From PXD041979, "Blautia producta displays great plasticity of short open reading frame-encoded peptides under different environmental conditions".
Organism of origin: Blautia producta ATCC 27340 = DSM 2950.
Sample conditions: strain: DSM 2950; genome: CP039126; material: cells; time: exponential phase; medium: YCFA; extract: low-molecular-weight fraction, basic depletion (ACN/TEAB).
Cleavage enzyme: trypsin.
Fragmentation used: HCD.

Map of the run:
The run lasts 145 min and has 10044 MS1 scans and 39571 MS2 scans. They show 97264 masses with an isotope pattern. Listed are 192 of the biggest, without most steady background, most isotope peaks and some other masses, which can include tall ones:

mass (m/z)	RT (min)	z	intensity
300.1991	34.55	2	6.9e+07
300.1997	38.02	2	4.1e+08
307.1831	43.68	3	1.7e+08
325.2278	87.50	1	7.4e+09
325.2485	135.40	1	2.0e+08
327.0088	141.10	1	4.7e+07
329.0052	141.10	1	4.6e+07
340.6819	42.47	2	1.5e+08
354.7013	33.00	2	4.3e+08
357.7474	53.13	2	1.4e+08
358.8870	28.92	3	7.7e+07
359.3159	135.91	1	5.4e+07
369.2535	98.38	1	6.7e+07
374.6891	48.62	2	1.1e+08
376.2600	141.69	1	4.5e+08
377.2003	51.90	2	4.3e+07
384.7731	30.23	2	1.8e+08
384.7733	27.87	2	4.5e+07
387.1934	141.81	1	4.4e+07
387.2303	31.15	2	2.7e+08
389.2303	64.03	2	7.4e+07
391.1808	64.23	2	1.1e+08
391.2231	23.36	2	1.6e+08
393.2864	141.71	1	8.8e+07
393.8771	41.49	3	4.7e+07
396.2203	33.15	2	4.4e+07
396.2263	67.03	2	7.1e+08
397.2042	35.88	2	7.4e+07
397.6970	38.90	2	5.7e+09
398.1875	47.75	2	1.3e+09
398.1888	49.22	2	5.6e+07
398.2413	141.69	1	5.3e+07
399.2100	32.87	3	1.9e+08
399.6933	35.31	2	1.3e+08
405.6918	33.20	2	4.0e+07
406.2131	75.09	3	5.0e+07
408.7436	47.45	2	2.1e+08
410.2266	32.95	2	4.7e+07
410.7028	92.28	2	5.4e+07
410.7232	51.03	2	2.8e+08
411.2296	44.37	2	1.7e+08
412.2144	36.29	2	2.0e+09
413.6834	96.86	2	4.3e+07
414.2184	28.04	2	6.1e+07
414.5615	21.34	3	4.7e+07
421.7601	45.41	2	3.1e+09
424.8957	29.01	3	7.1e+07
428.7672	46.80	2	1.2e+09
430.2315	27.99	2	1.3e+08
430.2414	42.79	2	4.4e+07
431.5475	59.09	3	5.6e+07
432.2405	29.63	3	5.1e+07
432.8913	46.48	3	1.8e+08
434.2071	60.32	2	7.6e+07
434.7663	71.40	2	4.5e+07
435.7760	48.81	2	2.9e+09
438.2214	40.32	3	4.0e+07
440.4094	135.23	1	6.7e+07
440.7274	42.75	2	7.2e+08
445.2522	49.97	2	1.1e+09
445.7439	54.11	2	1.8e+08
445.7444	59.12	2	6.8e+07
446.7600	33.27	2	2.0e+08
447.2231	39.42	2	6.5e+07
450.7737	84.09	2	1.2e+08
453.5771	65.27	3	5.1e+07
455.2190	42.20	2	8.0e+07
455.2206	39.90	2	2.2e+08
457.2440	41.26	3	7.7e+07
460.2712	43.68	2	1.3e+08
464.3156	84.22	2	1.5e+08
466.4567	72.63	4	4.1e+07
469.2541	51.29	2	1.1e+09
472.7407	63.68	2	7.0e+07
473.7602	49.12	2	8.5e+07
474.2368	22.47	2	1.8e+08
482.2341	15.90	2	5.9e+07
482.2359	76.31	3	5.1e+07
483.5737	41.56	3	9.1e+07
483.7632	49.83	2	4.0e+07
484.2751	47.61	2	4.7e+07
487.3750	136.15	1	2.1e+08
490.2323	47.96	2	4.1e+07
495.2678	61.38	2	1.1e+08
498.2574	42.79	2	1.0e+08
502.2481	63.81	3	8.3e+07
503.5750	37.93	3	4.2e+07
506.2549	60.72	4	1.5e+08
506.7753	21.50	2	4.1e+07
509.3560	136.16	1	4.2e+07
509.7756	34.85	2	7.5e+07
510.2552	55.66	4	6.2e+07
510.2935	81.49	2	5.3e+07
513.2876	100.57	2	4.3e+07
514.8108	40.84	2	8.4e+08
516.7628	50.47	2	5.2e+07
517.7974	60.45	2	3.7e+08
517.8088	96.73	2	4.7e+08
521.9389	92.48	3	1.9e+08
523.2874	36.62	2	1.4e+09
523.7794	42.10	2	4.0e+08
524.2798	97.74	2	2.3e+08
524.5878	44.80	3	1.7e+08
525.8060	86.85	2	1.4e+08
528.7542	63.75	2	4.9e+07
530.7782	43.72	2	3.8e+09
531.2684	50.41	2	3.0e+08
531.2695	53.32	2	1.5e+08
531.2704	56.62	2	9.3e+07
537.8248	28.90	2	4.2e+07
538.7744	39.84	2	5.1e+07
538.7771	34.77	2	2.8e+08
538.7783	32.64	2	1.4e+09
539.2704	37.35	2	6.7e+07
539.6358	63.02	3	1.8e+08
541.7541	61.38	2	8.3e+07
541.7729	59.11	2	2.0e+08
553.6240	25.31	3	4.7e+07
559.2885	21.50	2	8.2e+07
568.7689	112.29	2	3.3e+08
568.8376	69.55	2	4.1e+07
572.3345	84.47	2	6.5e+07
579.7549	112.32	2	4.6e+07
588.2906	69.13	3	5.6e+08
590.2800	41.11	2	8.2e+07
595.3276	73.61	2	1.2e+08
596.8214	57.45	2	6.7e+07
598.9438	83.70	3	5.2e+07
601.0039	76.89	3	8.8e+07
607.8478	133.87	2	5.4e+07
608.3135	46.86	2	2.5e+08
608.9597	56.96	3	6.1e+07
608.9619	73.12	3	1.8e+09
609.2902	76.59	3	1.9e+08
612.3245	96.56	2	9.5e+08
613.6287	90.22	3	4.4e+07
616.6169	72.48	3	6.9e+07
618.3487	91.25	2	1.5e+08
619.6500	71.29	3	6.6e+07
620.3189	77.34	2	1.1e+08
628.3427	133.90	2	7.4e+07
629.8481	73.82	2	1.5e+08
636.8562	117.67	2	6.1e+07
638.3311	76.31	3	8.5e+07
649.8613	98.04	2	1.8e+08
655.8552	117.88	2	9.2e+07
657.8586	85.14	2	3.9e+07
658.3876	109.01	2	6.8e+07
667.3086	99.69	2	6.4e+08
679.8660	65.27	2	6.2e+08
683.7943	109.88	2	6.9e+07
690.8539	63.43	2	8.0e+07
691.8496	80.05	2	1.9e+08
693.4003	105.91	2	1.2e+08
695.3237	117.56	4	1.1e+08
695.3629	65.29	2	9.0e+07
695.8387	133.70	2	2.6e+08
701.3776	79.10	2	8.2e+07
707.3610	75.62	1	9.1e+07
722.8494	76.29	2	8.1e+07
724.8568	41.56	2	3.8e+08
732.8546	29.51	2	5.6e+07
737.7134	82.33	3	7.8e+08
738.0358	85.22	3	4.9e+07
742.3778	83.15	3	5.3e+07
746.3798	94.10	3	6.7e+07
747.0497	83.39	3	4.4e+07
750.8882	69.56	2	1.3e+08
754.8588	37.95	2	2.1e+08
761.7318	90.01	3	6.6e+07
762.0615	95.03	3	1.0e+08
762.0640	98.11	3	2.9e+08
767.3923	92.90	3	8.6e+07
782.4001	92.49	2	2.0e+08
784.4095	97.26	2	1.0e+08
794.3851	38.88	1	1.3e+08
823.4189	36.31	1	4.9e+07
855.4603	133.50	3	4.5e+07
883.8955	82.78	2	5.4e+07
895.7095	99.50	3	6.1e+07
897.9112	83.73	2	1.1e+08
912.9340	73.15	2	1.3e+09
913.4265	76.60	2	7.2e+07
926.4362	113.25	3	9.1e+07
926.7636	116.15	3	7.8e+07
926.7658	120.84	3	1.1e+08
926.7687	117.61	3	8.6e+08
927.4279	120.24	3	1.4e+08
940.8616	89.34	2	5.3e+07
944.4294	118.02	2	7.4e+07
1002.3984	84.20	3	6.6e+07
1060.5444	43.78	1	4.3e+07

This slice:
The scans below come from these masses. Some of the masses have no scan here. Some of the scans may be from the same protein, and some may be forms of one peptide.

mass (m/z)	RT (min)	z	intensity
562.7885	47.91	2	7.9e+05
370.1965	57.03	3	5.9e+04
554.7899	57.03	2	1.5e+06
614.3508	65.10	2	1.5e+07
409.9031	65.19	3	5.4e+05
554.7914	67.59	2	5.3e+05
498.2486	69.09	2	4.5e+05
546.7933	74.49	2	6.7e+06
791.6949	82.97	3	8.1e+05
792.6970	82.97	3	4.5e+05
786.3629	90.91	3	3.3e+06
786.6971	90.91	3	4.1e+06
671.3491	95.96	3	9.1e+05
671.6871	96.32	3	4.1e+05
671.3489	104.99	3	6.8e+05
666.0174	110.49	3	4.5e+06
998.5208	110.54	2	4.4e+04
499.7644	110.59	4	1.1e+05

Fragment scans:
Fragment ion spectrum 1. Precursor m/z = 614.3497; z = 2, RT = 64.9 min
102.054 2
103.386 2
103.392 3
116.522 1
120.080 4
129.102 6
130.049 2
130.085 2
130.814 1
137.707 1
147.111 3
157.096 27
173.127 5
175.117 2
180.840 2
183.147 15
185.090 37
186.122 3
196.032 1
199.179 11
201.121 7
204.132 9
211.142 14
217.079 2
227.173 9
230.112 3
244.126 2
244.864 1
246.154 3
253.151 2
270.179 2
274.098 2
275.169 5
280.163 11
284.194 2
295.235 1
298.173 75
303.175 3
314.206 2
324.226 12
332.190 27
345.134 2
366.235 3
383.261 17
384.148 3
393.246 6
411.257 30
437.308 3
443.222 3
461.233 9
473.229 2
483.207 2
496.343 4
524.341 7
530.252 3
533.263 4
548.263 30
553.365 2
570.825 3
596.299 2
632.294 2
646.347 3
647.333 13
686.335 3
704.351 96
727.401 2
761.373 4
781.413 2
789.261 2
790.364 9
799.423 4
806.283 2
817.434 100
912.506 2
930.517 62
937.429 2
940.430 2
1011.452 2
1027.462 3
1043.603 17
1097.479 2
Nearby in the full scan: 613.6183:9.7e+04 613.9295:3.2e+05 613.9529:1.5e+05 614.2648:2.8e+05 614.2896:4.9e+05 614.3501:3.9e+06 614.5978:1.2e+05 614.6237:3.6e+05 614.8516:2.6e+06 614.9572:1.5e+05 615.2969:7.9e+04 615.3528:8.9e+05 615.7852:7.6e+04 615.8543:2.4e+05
Possible sequences: {"SPIILGVSEGAGK": "almost certain, 99%"}
Source protein: Class II fructose-1,6-bisphosphate aldolase (fba, A0ABX6J8I1)
Marked peaks: 102.054 imm E, 129.102 y1-18, 130.085 y1-17, 147.111 y1, 157.096 a2, 183.147 internal PI-28, 185.090 b2, 186.122 y2-18, 199.179 internal II-28, 204.132 y2, 211.142 internal PI, 217.079 internal SE, 227.173 internal II, 244.126 internal GVS, 270.179 a3, 274.098 internal SEG, 275.169 y3, 280.163 b3-18, 284.194 internal ILG, 298.173 b3, 324.226 internal PII, 332.190 y4, 383.261 a4, 393.246 b4-18, 411.257 b4, 437.308 internal PIIL, 443.222 y5-18, 461.233 y5, 496.343 a5, 524.341 b5, 530.252 y6-18, 548.263 y6, 570.825 y12(2+), 647.333 y7, 686.335 y8-18, 704.351 y8, 799.423 y9-18, 817.434 y9, 912.506 y10-18, 930.517 y10, 1043.603 y11

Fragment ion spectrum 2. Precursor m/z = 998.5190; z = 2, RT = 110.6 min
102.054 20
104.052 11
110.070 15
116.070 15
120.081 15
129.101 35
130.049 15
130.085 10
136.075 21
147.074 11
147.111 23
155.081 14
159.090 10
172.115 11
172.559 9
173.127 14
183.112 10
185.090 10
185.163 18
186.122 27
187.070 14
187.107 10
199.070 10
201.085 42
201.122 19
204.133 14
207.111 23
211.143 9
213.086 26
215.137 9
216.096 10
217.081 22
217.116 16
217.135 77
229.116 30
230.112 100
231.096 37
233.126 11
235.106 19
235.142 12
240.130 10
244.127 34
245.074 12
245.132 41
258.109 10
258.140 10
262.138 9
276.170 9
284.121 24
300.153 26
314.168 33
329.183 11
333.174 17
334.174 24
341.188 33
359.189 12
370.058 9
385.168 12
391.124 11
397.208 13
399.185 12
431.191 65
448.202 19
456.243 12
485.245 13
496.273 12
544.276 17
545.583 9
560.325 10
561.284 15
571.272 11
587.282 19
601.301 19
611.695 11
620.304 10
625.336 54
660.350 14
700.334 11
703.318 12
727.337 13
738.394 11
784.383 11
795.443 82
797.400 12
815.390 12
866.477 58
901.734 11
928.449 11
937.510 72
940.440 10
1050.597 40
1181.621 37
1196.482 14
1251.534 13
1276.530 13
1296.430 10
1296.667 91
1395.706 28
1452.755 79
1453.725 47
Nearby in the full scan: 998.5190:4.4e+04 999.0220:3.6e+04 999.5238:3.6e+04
Possible sequences: {"MIADLGVDMLAAGIGNIHGK": "almost certain, 99%"}
Source protein: Class II fructose-1,6-bisphosphate aldolase (fba, A0ABX6J8I1)
Marked peaks: 104.052 imm M, 110.070 imm H, 129.101 y1-18, 130.085 y1-17, 147.111 y1, 186.122 y2-18, 187.107 y2-17, 204.133 y2, 217.135 a2, 245.132 b2, 300.153 internal IAD, 341.188 y3, 431.191 b4, 544.276 b5, 601.301 b6, 625.336 y6, 795.443 y8, 815.390 b8, 866.477 y9, 937.510 y10, 1050.597 y11, 1181.621 y12, 1296.667 y13, 1452.755 y15

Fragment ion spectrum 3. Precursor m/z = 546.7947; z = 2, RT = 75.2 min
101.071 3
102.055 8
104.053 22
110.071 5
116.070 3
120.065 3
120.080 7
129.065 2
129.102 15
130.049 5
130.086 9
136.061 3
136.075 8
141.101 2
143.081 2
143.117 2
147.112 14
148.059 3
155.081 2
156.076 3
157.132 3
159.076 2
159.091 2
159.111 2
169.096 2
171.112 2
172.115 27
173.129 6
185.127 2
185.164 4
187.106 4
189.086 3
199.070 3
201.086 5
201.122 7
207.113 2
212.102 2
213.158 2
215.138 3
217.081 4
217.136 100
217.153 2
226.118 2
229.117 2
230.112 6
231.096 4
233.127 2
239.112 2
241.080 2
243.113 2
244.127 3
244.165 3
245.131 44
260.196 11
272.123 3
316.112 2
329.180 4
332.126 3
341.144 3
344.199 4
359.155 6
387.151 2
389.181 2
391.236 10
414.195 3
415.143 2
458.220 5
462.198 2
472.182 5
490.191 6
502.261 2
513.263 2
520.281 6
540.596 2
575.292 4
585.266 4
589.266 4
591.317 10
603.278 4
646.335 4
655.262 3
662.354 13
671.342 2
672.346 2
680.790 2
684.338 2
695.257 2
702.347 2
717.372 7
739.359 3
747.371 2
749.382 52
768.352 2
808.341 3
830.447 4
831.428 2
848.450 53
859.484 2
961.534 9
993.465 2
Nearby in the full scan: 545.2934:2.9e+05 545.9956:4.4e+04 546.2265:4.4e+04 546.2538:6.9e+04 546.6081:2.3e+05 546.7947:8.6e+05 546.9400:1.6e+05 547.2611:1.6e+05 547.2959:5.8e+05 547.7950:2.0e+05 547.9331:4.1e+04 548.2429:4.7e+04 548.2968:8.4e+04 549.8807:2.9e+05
Possible sequences: {"MLVSAAEMLK": "almost certain, 99%"}
Source protein: Class II fructose-1,6-bisphosphate aldolase (fba, A0ABX6J8I1)
Marked peaks: 102.055 imm E, 104.053 imm M, 129.102 y1-18, 130.086 y1-17, 143.081 internal AA, 147.112 y1, 159.076 internal SA, 159.111 internal VS-28, 169.096 internal VS-18, 185.164 internal LV-28, 187.106 internal VS, 201.086 internal AE, 212.102 internal SAA-18, 213.158 internal LV, 217.136 a2, 230.112 internal SAA, 245.131 b2, 260.196 y2, 272.123 internal AAE, 329.180 internal VSAA, 332.126 internal AEM, 344.199 b3, 359.155 internal SAAE, 391.236 y3, 520.281 y4, 591.317 y5, 662.354 y6, 684.338 b7-18, 702.347 b7, 749.382 y7, 830.447 y8-18, 831.428 y8-17, 848.450 y8, 961.534 y9

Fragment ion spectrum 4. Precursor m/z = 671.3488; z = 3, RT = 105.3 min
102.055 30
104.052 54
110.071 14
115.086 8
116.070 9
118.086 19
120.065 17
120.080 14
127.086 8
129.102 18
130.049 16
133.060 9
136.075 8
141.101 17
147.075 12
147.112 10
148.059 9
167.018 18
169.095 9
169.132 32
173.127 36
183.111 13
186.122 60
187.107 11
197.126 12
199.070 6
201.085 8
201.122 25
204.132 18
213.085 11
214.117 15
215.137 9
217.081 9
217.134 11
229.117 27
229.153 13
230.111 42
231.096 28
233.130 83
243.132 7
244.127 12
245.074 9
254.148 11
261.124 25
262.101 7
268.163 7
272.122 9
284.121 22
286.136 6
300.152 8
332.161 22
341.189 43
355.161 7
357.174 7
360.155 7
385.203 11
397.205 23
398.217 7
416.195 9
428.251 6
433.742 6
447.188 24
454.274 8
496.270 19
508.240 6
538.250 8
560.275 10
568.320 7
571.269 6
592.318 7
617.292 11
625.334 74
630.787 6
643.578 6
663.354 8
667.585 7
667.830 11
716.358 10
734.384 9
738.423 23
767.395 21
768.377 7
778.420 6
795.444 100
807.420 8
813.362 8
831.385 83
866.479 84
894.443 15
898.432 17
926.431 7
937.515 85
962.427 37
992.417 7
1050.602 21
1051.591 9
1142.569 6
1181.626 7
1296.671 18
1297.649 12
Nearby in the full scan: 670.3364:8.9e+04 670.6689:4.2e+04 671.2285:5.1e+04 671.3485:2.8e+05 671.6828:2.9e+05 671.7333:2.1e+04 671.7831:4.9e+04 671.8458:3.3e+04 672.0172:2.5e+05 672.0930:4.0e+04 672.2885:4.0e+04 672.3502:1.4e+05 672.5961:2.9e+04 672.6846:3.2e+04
Against scan 2, this peptide measures about 16.00 Da heavier. The peaks in common include that scan's y3, y6, y8, y9, y10, y11, y12 and y13. Moved by the same mass: scan 2's b4 to 447.188, b5 to 560.275, b6 to 617.292, b8 to 831.385.
Possible sequences: {"M[+15.9949]IADLGVDMLAAGIGNIHGK": "almost certain, 99%"}
Source protein: Class II fructose-1,6-bisphosphate aldolase (fba, A0ABX6J8I1)
Marked peaks: 104.052 imm M, 110.071 imm H, 129.102 y1-18, 147.112 y1, 186.122 y2-18, 187.107 y2-17, 197.126 b2-64, 201.122 internal DL-28, 204.132 y2, 229.117 internal DL, 233.130 a2, 261.124 b2, 268.163 b3-64, 272.122 internal GVD, 286.136 internal DLG, 300.152 internal IAD, 332.161 b3, 341.189 y3, 357.174 internal ADLG, 360.155 internal DML, 385.203 internal DLGV, 398.217 y8(2+), 433.742 y9(2+), 447.188 b4, 454.274 y4, 496.270 b5-64, 560.275 b5, 568.320 y5, 617.292 b6, 625.334 y6, 716.358 b7, 738.423 y7, 778.420 y8-17, 795.444 y8, 813.362 b8-18, 831.385 b8, 866.479 y9, 898.432 b9-64, 937.515 y10, 962.427 b9, 1050.602 y11, 1181.626 y12, 1296.671 y13

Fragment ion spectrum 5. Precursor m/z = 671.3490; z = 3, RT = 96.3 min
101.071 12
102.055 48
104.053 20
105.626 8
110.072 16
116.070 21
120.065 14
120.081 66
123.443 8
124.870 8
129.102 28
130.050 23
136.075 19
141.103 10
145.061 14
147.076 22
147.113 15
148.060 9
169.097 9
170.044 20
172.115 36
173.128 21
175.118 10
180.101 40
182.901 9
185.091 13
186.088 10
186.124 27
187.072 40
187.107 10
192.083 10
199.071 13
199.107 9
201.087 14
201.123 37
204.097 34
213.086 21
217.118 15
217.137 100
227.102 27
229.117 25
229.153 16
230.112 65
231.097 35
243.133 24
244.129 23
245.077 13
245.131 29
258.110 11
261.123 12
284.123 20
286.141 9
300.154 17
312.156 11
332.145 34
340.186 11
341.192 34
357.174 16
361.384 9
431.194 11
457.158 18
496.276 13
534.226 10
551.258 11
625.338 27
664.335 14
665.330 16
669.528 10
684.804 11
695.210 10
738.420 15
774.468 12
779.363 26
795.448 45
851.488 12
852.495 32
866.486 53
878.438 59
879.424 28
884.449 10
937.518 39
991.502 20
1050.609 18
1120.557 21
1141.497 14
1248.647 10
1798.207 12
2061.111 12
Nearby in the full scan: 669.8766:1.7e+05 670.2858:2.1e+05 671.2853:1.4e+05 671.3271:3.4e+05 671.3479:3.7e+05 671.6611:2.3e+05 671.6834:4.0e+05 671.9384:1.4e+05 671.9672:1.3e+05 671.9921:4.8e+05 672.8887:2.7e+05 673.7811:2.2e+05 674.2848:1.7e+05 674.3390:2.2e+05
The same precursor as scan 4, but 9 min earlier. A modification may sit on another residue here, which would move the fragments between the two sites. The peaks in common include that scan's y1, y3, y6, y7, y8, y9, y10 and y11.
Possible sequences: {"MIADLGVDM[+15.9949]LAAGIGNIHGK": "almost certain, 99%"}
Source protein: Class II fructose-1,6-bisphosphate aldolase (fba, A0ABX6J8I1)
Marked peaks: 104.053 imm M, 110.072 imm H, 129.102 y1-18, 147.113 y1, 186.124 y2-18, 187.107 y2-17, 217.137 a2, 245.131 b2, 286.141 internal DLG, 300.154 internal IAD, 341.192 y3, 357.174 internal ADLG, 431.194 b4, 625.338 y6, 738.420 y7, 795.448 y8, 866.486 y9, 884.449 y18(2+), 937.518 y10, 1050.609 y11

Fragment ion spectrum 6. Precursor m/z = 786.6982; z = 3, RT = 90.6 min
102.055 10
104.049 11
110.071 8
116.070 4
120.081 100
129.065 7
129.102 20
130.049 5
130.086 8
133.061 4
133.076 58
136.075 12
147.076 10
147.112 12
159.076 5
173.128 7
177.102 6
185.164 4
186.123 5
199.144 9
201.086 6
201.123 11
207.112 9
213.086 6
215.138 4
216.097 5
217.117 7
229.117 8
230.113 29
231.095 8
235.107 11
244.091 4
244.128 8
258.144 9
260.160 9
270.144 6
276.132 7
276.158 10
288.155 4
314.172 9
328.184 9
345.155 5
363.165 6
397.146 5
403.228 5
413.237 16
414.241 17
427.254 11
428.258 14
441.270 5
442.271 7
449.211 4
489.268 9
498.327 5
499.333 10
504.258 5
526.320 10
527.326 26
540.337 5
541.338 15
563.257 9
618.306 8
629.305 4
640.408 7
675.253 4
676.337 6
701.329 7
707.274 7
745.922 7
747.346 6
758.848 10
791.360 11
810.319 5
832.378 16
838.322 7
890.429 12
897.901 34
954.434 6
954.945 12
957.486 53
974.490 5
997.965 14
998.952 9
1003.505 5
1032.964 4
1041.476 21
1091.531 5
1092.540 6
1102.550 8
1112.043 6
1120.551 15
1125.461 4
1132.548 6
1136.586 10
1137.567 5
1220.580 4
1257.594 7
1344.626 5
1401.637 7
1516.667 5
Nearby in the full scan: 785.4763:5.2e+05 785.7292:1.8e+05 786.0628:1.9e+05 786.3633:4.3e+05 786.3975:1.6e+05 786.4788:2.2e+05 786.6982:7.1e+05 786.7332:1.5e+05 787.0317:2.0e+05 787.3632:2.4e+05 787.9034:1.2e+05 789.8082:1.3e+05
Possible sequences: {"AGFSSIMFDGSHYPIEENVEK at M+1": "almost certain, 99%"}
Source protein: Class II fructose-1,6-bisphosphate aldolase (fba, A0ABX6J8I1)
Marked peaks: 102.055 imm E, 110.071 imm H, 120.081 imm F, 129.065 b2, 129.102 y1-18, 130.086 y1-17, 136.075 imm Y, 147.112 y1, 173.128 internal SI-28, 201.123 internal SI, 207.112 internal FS-28, 216.097 internal EN-28, 229.117 internal VE, 235.107 internal FS, 244.091 internal EN, 258.144 y2-18, 270.144 internal SSI-18, 276.132 b3, 276.158 y2, 288.155 internal SSI, 345.155 b4-18, 363.165 b4, 397.146 internal DGSH, 489.268 y4, 618.306 y5, 629.305 y10(2+), 701.329 y12(2+), 747.346 y6, 758.848 y13(2+), 832.378 y14(2+), 897.901 y15(2+), 954.434 y16(2+), 957.486 y8, 997.965 y17(2+), 1032.964 b19-17(2+), 1041.476 b19(2+), 1102.550 y9-18, 1120.551 y9, 1257.594 y10, 1344.626 y11, 1401.637 y12, 1516.667 y13

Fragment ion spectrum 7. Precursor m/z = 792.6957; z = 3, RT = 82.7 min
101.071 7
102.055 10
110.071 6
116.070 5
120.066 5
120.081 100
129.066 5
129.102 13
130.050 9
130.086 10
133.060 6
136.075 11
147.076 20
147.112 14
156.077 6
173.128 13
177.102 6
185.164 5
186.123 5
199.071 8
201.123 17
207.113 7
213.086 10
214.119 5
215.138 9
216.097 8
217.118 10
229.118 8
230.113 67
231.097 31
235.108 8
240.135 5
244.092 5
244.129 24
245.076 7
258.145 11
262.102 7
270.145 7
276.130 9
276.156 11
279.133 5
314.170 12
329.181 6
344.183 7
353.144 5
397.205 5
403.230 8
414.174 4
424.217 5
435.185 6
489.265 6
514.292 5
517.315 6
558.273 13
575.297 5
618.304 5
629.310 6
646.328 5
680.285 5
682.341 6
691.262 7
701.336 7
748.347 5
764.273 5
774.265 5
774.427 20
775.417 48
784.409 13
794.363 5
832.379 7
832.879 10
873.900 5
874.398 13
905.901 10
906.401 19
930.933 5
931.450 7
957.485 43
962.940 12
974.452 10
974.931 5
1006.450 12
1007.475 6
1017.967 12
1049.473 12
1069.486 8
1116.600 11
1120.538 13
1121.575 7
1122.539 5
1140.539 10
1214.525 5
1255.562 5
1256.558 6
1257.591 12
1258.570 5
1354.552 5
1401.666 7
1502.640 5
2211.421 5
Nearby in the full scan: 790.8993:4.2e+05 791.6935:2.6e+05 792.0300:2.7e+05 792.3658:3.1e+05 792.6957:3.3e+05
Possible sequences: {"AGFSSIM[+15.9949]FDGSHYPIEENVEK at M+3": "almost certain, 99%"}
Source protein: Class II fructose-1,6-bisphosphate aldolase (fba, A0ABX6J8I1)
Marked peaks: 101.071 a2, 102.055 imm E, 110.071 imm H, 120.081 imm F, 129.066 b2, 129.102 y1-18, 130.086 y1-17, 136.075 imm Y, 147.112 y1, 258.145 y2-18, 276.130 b3, 276.156 y2, 489.265 y4, 618.304 y5, 629.310 y10(2+), 682.341 internal PIEENV, 701.336 y12(2+), 832.379 y14(2+), 832.879 y14(2+)+i, 873.900 y15-64(2+), 874.398 y15-64(2+)+i, 905.901 y15(2+), 906.401 y15(2+)+i, 957.485 y8, 1049.473 b19(2+), 1120.538 y9, 1257.591 y10, 1401.666 y12

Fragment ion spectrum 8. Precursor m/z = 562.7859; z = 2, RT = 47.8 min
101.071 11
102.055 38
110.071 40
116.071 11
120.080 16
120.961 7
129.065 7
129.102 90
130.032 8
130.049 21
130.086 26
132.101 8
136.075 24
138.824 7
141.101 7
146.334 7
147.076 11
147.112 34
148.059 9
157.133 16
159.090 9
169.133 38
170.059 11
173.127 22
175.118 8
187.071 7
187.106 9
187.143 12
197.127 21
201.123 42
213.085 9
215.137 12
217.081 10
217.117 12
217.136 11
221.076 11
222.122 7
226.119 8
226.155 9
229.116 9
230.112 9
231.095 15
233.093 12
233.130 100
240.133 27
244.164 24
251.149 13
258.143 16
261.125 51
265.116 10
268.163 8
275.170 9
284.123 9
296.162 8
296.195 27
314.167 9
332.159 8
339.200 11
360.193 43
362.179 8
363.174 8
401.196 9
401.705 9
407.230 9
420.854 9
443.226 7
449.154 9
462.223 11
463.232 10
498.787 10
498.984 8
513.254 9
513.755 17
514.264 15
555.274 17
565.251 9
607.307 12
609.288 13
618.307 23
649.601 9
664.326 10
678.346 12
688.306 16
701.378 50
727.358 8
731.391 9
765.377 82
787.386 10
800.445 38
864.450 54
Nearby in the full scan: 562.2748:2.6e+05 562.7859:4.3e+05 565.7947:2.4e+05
Possible sequences: {"M[+15.9949]LVSAAEM[+15.9949]LK": "almost certain, 99%"}
Source protein: Class II fructose-1,6-bisphosphate aldolase (fba, A0ABX6J8I1)
Marked peaks: 102.055 imm E, 129.102 y1-18, 130.086 y1-17, 147.112 y1, 197.127 b2-64, 230.112 internal SAA, 233.130 a2, 240.133 internal VSA-18, 258.143 internal VSA, 261.125 b2, 296.195 b3-64, 360.193 b3, 407.230 y3, 607.307 y5, 678.346 y6, 701.378 y7-64, 765.377 y7, 800.445 y8-64, 864.450 y8

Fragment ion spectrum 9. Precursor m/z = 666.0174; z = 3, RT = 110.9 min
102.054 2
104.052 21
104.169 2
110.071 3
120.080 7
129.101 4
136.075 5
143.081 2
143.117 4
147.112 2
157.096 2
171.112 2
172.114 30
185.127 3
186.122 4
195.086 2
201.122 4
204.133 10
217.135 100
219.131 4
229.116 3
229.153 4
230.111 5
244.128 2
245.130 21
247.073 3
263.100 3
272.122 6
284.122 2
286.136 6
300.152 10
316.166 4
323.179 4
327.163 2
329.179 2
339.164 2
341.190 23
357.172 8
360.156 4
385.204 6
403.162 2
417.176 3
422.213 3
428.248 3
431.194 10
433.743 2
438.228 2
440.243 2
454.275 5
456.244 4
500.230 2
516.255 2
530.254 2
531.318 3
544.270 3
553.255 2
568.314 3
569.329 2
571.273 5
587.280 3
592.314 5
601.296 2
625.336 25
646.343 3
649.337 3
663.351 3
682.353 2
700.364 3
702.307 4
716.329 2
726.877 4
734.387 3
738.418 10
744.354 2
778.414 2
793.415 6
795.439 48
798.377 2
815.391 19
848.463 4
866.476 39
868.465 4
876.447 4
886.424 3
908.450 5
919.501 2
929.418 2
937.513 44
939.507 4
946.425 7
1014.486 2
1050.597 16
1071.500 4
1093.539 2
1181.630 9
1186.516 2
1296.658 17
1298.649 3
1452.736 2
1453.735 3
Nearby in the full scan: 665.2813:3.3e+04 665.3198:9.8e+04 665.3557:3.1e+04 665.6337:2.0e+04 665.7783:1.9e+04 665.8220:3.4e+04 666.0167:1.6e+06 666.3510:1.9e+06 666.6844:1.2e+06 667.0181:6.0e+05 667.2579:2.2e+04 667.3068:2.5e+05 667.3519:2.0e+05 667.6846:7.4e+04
Same neutral mass as scan 2, at another charge and at about the same time. Shared peaks include scan 2's y6, y8, y9, y10, y11, y12, y13 and y15.
Possible sequences: {"MIADLGVDMLAAGIGNIHGK": "almost certain, 99%"}
Source protein: Class II fructose-1,6-bisphosphate aldolase (fba, A0ABX6J8I1)
Marked peaks: 104.052 imm M, 110.071 imm H, 129.101 y1-18, 143.081 internal AA, 143.117 internal LG-28, 147.112 y1, 157.096 internal GV, 171.112 internal LG, 185.127 internal IA, 186.122 y2-18, 195.086 internal HG, 201.122 internal DL-28, 204.133 y2, 217.135 a2, 229.116 internal DL, 245.130 b2, 247.073 internal DM, 272.122 internal GVD, 286.136 internal DLG, 300.152 internal IAD, 316.166 b3, 323.179 y3-18, 341.190 y3, 357.172 internal ADLG, 360.156 internal DML, 385.204 internal DLGV, 403.162 internal GVDM, 422.213 internal GNIH, 431.194 b4, 433.743 y9(2+), 454.275 y4, 544.270 b5, 568.314 y5, 601.296 b6, 625.336 y6, 682.353 b7-18, 700.364 b7, 726.877 y15(2+), 738.418 y7, 778.414 y8-17, 795.439 y8, 815.391 b8, 866.476 y9, 876.447 y18(2+), 937.513 y10, 946.425 b9, 1050.597 y11, 1181.630 y12, 1296.658 y13, 1452.736 y15, 1453.735 y15+i

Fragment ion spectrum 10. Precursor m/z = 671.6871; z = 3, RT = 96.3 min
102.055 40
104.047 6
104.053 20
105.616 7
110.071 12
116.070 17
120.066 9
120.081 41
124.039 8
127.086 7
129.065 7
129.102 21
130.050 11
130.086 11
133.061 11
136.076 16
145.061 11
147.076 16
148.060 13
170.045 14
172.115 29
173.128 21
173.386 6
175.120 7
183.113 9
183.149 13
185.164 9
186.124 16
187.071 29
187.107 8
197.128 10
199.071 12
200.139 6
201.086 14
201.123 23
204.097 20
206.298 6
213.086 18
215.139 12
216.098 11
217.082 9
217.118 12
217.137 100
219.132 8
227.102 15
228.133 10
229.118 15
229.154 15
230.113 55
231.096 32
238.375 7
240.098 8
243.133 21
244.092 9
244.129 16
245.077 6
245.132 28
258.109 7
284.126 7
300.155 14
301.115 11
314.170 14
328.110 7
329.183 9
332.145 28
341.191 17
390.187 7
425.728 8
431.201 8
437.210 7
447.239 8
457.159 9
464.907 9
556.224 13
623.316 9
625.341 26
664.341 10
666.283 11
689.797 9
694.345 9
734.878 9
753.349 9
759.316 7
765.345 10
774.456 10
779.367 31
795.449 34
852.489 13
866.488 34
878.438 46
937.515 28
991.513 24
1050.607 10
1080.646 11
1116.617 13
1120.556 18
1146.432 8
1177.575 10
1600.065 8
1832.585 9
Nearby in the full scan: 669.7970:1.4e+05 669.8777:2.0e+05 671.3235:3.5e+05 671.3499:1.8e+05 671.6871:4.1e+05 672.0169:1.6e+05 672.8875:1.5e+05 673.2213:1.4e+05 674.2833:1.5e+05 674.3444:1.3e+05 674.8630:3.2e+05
Possible sequences: {"MIADLGVDM[+15.9949]LAAGIGNIHGK at M+1": "highly likely, 90%"}
Source protein: Class II fructose-1,6-bisphosphate aldolase (fba, A0ABX6J8I1)
Marked peaks: 104.053 imm M, 110.071 imm H, 129.102 y1-18, 130.086 y1-17, 186.124 y2-18, 187.107 y2-17, 217.137 a2, 219.132 y4-17(2+), 228.133 internal GIG, 245.132 b2, 300.155 internal IAD, 341.191 y3, 431.201 b4, 625.341 y6, 734.878 y15(2+), 795.449 y8, 866.488 y9, 937.515 y10, 1050.607 y11

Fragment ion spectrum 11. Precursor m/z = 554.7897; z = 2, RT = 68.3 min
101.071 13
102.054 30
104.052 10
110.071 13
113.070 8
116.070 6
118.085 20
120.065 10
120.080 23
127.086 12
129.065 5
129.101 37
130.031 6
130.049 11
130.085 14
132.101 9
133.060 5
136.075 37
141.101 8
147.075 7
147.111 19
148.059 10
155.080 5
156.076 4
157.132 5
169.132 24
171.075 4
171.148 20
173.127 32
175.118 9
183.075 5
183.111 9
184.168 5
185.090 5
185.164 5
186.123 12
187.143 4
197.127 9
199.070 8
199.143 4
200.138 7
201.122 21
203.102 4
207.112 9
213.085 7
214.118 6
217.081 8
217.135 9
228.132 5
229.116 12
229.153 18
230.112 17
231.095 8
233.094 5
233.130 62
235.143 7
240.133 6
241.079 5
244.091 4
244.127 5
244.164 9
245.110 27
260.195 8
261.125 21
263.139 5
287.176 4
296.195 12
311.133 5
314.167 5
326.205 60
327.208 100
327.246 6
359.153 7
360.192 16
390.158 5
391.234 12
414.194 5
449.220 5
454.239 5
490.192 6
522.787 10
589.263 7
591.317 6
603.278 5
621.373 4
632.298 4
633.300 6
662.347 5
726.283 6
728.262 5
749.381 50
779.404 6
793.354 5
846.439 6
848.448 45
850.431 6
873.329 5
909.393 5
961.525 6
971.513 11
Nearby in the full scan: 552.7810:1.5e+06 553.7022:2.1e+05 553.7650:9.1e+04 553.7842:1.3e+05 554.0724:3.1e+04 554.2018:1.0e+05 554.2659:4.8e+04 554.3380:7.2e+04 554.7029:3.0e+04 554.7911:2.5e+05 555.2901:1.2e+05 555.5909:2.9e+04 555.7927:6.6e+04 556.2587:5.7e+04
Relative to scan 8, the neutral mass is about 15.99 Da lighter. Shared peaks include scan 8's b2, b3 and y1. Moved by the same mass: that scan's y3 to 391.234, y5 to 591.317, y6 to 662.347, y7 to 749.381, y8 to 848.448.
Possible sequences: {"M[+15.9949]LVSAAEMLK": "almost certain, 99%"}
Source protein: Class II fructose-1,6-bisphosphate aldolase (fba, A0ABX6J8I1)
Marked peaks: 102.054 imm E, 104.052 imm M, 129.101 y1-18, 130.085 y1-17, 147.111 y1, 197.127 b2-64, 230.112 internal SAA, 233.130 a2, 260.195 y2, 261.125 b2, 296.195 b3-64, 359.153 internal SAAE, 360.192 b3, 391.234 y3, 522.787 precursor-64(2+), 591.317 y5, 662.347 y6, 749.381 y7, 848.448 y8, 961.525 y9

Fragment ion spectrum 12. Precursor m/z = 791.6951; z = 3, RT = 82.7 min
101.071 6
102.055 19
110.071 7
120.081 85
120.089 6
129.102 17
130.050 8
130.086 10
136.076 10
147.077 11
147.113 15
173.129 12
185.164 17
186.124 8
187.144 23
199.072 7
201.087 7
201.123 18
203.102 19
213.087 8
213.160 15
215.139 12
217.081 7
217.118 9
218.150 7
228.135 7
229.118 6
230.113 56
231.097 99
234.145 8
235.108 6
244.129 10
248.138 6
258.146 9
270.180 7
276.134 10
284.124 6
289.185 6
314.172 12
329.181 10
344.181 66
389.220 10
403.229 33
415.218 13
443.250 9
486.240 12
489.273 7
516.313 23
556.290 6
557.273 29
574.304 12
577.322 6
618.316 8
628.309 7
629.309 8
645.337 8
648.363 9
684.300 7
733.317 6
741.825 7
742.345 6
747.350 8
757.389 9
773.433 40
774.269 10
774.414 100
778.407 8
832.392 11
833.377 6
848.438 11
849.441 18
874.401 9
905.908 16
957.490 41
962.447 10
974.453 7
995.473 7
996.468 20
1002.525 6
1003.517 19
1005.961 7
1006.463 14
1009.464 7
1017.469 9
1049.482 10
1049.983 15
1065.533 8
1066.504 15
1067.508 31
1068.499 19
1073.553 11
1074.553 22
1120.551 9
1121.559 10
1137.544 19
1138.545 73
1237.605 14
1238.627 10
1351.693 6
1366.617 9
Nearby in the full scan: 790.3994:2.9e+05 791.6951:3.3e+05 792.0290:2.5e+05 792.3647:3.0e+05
Possible sequences: {"AGFSSIM[+15.9949]FDGSHYPIEENVEK": "almost certain, 99%"}
Source protein: Class II fructose-1,6-bisphosphate aldolase (fba, A0ABX6J8I1)
Marked peaks: 101.071 a2, 102.055 imm E, 110.071 imm H, 120.081 imm F, 129.102 y1-18, 130.086 y1-17, 136.076 imm Y, 147.113 y1, 248.138 a3, 258.146 y2-18, 276.134 b3, 489.273 y4, 618.316 y5, 629.309 y10(2+), 747.350 y6, 832.392 y14(2+), 905.908 y15(2+), 957.490 y8, 962.447 y16(2+), 1005.961 y17(2+), 1006.463 y17(2+)+i, 1049.482 b19(2+), 1049.983 b19(2+)+i, 1120.551 y9, 1121.559 y9+i
Probably mixed in: TELVAAM[+15.9949]AEATELSK (2+), giving 231.097 b2, 234.145 y2, 344.181 b3, 443.250 b4, 577.322 y5, 848.438 y8, 995.473 y9, 1066.504 y10, 1137.544 y11

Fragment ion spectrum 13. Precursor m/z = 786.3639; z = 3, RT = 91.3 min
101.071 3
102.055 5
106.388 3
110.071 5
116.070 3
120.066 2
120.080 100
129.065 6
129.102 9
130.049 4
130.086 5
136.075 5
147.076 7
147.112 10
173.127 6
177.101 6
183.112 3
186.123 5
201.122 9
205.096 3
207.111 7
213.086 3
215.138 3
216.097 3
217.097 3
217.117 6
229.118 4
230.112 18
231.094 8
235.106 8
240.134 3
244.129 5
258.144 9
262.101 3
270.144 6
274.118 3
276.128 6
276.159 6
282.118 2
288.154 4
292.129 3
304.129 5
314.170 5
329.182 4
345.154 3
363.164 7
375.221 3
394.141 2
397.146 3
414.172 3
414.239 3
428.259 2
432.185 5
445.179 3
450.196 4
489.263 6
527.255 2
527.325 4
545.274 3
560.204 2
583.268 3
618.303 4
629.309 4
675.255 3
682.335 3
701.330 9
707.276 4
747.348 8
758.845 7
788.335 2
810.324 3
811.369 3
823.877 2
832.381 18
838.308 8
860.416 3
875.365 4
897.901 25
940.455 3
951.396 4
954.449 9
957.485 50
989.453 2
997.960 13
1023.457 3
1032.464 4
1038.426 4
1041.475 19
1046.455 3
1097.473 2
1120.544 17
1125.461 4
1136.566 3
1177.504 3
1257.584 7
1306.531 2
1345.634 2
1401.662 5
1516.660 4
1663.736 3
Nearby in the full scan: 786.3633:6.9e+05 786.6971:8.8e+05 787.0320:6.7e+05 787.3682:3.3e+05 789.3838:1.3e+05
Relative to scan 12, this peptide measures about 15.99 Da lighter. Shared peaks include that scan's y1, y4, y5, y6, y8, y9, y10(2+) and y14(2+). Shifted by that mass, divided by the ion's charge: scan 12's b19(2+) to 1041.475, y15(2+) to 897.901, y16(2+) to 954.449, y17(2+) to 997.960.
Possible sequences: {"AGFSSIMFDGSHYPIEENVEK": "almost certain, 99%"}
Source protein: Class II fructose-1,6-bisphosphate aldolase (fba, A0ABX6J8I1)
Marked peaks: 101.071 a2, 102.055 imm E, 110.071 imm H, 120.080 imm F, 129.065 b2, 129.102 y1-18, 130.086 y1-17, 136.075 imm Y, 147.112 y1, 173.127 internal SI-28, 177.101 internal GF-28, 183.112 internal SI-18, 201.122 internal SI, 205.096 internal GF, 207.111 internal FS-28, 217.097 internal FS-18, 229.118 internal VE, 235.106 internal FS, 258.144 y2-18, 270.144 internal SSI-18, 274.118 internal GFS-18, 276.128 b3, 276.159 y2, 282.118 internal GSH, 288.154 internal SSI, 292.129 internal GFS, 345.154 b4-18, 363.164 b4, 375.221 y3, 394.141 internal MFD, 397.146 internal DGSH, 432.185 b5-18, 445.179 internal GSHY, 450.196 b5, 489.263 y4, 545.274 b6-18, 583.268 internal PIEEN, 618.303 y5, 629.309 y10(2+), 682.335 internal PIEENV, 701.330 y12(2+), 747.348 y6, 758.845 y13(2+), 823.877 y14-17(2+), 832.381 y14(2+), 897.901 y15(2+), 940.455 y8-17, 954.449 y16(2+), 957.485 y8, 989.453 y17-17(2+), 997.960 y17(2+), 1032.464 b19-18(2+), 1041.475 b19(2+), 1097.473 b20-17(2+), 1120.544 y9, 1401.662 y12, 1663.736 y14

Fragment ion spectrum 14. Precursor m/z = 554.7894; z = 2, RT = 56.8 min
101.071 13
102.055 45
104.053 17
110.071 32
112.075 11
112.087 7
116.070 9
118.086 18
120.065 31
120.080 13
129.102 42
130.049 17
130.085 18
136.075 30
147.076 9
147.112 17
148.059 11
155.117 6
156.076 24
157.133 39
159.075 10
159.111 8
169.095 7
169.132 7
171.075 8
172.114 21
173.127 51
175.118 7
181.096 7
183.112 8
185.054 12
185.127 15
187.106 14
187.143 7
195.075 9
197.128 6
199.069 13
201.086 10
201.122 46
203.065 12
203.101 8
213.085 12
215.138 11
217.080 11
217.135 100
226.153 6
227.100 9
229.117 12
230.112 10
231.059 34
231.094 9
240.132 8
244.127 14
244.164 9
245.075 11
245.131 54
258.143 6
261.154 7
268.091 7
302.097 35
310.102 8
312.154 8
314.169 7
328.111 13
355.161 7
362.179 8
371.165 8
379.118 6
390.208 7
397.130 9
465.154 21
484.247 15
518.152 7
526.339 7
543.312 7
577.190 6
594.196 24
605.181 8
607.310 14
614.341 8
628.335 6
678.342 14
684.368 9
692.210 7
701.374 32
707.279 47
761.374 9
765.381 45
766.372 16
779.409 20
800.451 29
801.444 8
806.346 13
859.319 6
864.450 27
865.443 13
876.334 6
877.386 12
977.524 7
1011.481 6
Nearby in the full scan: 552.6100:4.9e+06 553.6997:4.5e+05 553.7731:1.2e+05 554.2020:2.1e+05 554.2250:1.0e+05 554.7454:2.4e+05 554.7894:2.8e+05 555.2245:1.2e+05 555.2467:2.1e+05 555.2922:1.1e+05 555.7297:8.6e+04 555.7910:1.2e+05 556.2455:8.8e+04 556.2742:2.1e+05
Compared with scan 8, this peptide measures about 15.99 Da lighter. The peaks in common include scan 8's y1, y5, y6, y7 and y8. Shifted by that mass: that scan's b2 to 245.131.
Possible sequences: {"MLVSAAEM[+15.9949]LK": "almost certain, 99%"}
Source protein: Class II fructose-1,6-bisphosphate aldolase (fba, A0ABX6J8I1)
Marked peaks: 102.055 imm E, 104.053 imm M, 129.102 y1-18, 130.085 y1-17, 147.112 y1, 217.135 a2, 230.112 internal SAA, 240.132 internal VSA-18, 245.131 b2, 258.143 internal VSA, 390.208 y3-17, 543.312 y5-64, 607.310 y5, 678.342 y6, 701.374 y7-64, 765.381 y7, 800.451 y8-64, 864.450 y8, 977.524 y9

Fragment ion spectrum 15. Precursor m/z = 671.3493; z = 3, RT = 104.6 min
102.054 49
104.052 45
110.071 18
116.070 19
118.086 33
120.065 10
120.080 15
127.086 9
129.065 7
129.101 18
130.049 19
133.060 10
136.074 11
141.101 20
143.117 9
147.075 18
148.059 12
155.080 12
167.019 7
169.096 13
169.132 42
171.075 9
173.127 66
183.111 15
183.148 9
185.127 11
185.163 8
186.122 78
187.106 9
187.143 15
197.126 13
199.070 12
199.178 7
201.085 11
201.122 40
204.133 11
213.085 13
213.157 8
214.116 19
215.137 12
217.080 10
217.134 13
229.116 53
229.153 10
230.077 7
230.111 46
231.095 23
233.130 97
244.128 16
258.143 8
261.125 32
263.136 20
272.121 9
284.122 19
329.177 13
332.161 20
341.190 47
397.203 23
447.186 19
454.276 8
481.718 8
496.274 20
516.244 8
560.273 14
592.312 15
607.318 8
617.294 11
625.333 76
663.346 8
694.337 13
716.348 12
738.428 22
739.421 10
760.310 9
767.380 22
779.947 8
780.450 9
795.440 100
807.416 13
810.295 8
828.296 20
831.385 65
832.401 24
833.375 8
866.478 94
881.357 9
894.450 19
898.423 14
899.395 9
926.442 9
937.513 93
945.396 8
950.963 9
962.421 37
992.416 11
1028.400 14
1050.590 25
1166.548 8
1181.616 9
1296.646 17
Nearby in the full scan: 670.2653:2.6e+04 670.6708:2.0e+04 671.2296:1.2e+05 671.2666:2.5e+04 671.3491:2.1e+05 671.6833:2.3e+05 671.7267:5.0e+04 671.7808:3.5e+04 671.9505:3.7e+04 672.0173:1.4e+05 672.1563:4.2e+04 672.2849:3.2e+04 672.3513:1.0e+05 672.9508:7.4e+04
Same precursor as scan 5, but 8 min later. A modification may sit on another residue here, which would move the fragments between the two sites. Recurring here: scan 5's y3, y6, y7, y8, y9, y10 and y11.
Possible sequences: {"M[+15.9949]IADLGVDMLAAGIGNIHGK": "almost certain, 99%"}
Source protein: Class II fructose-1,6-bisphosphate aldolase (fba, A0ABX6J8I1)
Marked peaks: 104.052 imm M, 110.071 imm H, 129.101 y1-18, 186.122 y2-18, 187.106 y2-17, 197.126 b2-64, 204.133 y2, 233.130 a2, 261.125 b2, 272.121 internal GVD, 332.161 b3, 341.190 y3, 447.186 b4, 454.276 y4, 496.274 b5-64, 560.273 b5, 617.294 b6, 625.333 y6, 716.348 b7, 738.428 y7, 795.440 y8, 831.385 b8, 866.478 y9, 898.423 b9-64, 937.513 y10, 962.421 b9, 1050.590 y11, 1181.616 y12, 1296.646 y13

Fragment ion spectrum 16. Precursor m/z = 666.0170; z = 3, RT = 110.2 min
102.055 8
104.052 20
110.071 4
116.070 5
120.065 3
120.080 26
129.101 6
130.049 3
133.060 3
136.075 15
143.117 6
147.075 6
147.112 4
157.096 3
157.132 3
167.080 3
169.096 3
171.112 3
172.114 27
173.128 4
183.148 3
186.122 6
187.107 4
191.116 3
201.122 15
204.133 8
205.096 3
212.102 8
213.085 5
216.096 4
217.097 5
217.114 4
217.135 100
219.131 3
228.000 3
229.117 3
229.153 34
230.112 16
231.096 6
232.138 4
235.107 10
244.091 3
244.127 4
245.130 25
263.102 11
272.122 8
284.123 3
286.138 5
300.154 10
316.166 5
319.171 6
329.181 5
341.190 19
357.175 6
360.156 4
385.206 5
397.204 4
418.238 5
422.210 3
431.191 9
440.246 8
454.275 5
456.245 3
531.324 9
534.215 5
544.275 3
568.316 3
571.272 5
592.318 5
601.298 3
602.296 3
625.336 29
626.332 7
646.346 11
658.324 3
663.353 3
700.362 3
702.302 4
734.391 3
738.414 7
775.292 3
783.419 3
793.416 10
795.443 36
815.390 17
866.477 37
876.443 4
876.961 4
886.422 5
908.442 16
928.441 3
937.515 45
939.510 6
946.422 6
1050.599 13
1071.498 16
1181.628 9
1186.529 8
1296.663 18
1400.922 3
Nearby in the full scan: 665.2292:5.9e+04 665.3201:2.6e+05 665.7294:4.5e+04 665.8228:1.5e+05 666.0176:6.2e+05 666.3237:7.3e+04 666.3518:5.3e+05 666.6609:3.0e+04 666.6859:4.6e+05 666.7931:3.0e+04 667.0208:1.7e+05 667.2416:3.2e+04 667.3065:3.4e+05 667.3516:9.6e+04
The same precursor as scan 9. The peaks in common include that scan's y7, y8, y9, y10, y11, y12, y13 and y18(2+).
Possible sequences: {"MIADLGVDMLAAGIGNIHGK": "almost certain, 99%"}
Source protein: Class II fructose-1,6-bisphosphate aldolase (fba, A0ABX6J8I1)
Marked peaks: 104.052 imm M, 110.071 imm H, 129.101 y1-18, 143.117 internal LG-28, 147.112 y1, 157.096 internal GV, 171.112 internal LG, 186.122 y2-18, 187.107 y2-17, 201.122 internal DL-28, 204.133 y2, 217.135 a2, 219.131 y4-17(2+), 229.117 internal DL, 245.130 b2, 272.122 internal GVD, 286.138 internal DLG, 300.154 internal IAD, 316.166 b3, 341.190 y3, 357.175 internal ADLG, 360.156 internal DML, 385.206 internal DLGV, 422.210 internal GNIH, 431.191 b4, 454.275 y4, 544.275 b5, 568.316 y5, 601.298 b6, 625.336 y6, 700.362 b7, 738.414 y7, 783.419 y16(2+), 795.443 y8, 815.390 b8, 866.477 y9, 876.443 y18(2+), 937.515 y10, 946.422 b9, 1050.599 y11, 1181.628 y12, 1296.663 y13

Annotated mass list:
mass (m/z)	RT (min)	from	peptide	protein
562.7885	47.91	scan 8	M[+15.9949]LVSAAEM[+15.9949]LK	fba
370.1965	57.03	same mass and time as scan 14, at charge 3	MLVSAAEM[+15.9949]LK	fba
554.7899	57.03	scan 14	MLVSAAEM[+15.9949]LK	fba
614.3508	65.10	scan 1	SPIILGVSEGAGK	fba
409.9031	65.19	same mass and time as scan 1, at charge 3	SPIILGVSEGAGK	fba
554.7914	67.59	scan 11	M[+15.9949]LVSAAEMLK	fba
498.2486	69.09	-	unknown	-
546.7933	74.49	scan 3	MLVSAAEMLK	fba
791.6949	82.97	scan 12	AGFSSIM[+15.9949]FDGSHYPIEENVEK	fba
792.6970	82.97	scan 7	AGFSSIM[+15.9949]FDGSHYPIEENVEK at M+3	fba
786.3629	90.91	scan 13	AGFSSIMFDGSHYPIEENVEK	fba
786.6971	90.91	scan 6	AGFSSIMFDGSHYPIEENVEK at M+1	fba
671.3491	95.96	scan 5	MIADLGVDM[+15.9949]LAAGIGNIHGK	fba
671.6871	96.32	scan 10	MIADLGVDM[+15.9949]LAAGIGNIHGK at M+1	fba
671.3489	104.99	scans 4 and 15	M[+15.9949]IADLGVDMLAAGIGNIHGK	fba
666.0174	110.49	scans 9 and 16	MIADLGVDMLAAGIGNIHGK	fba
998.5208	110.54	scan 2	MIADLGVDMLAAGIGNIHGK	fba
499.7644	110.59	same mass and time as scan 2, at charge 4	MIADLGVDMLAAGIGNIHGK	fba

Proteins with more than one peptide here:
- Scans 1, 2, 3, 4, 5, 6, 7, 8, 9, 10, 11, 12, 13, 14, 15 and 16: 4 peptides of Class II fructose-1,6-bisphosphate aldolase (fba, A0ABX6J8I1). These scans cover residues 1-10, 42-54, 97-117 and 160-179 of its 289 residues.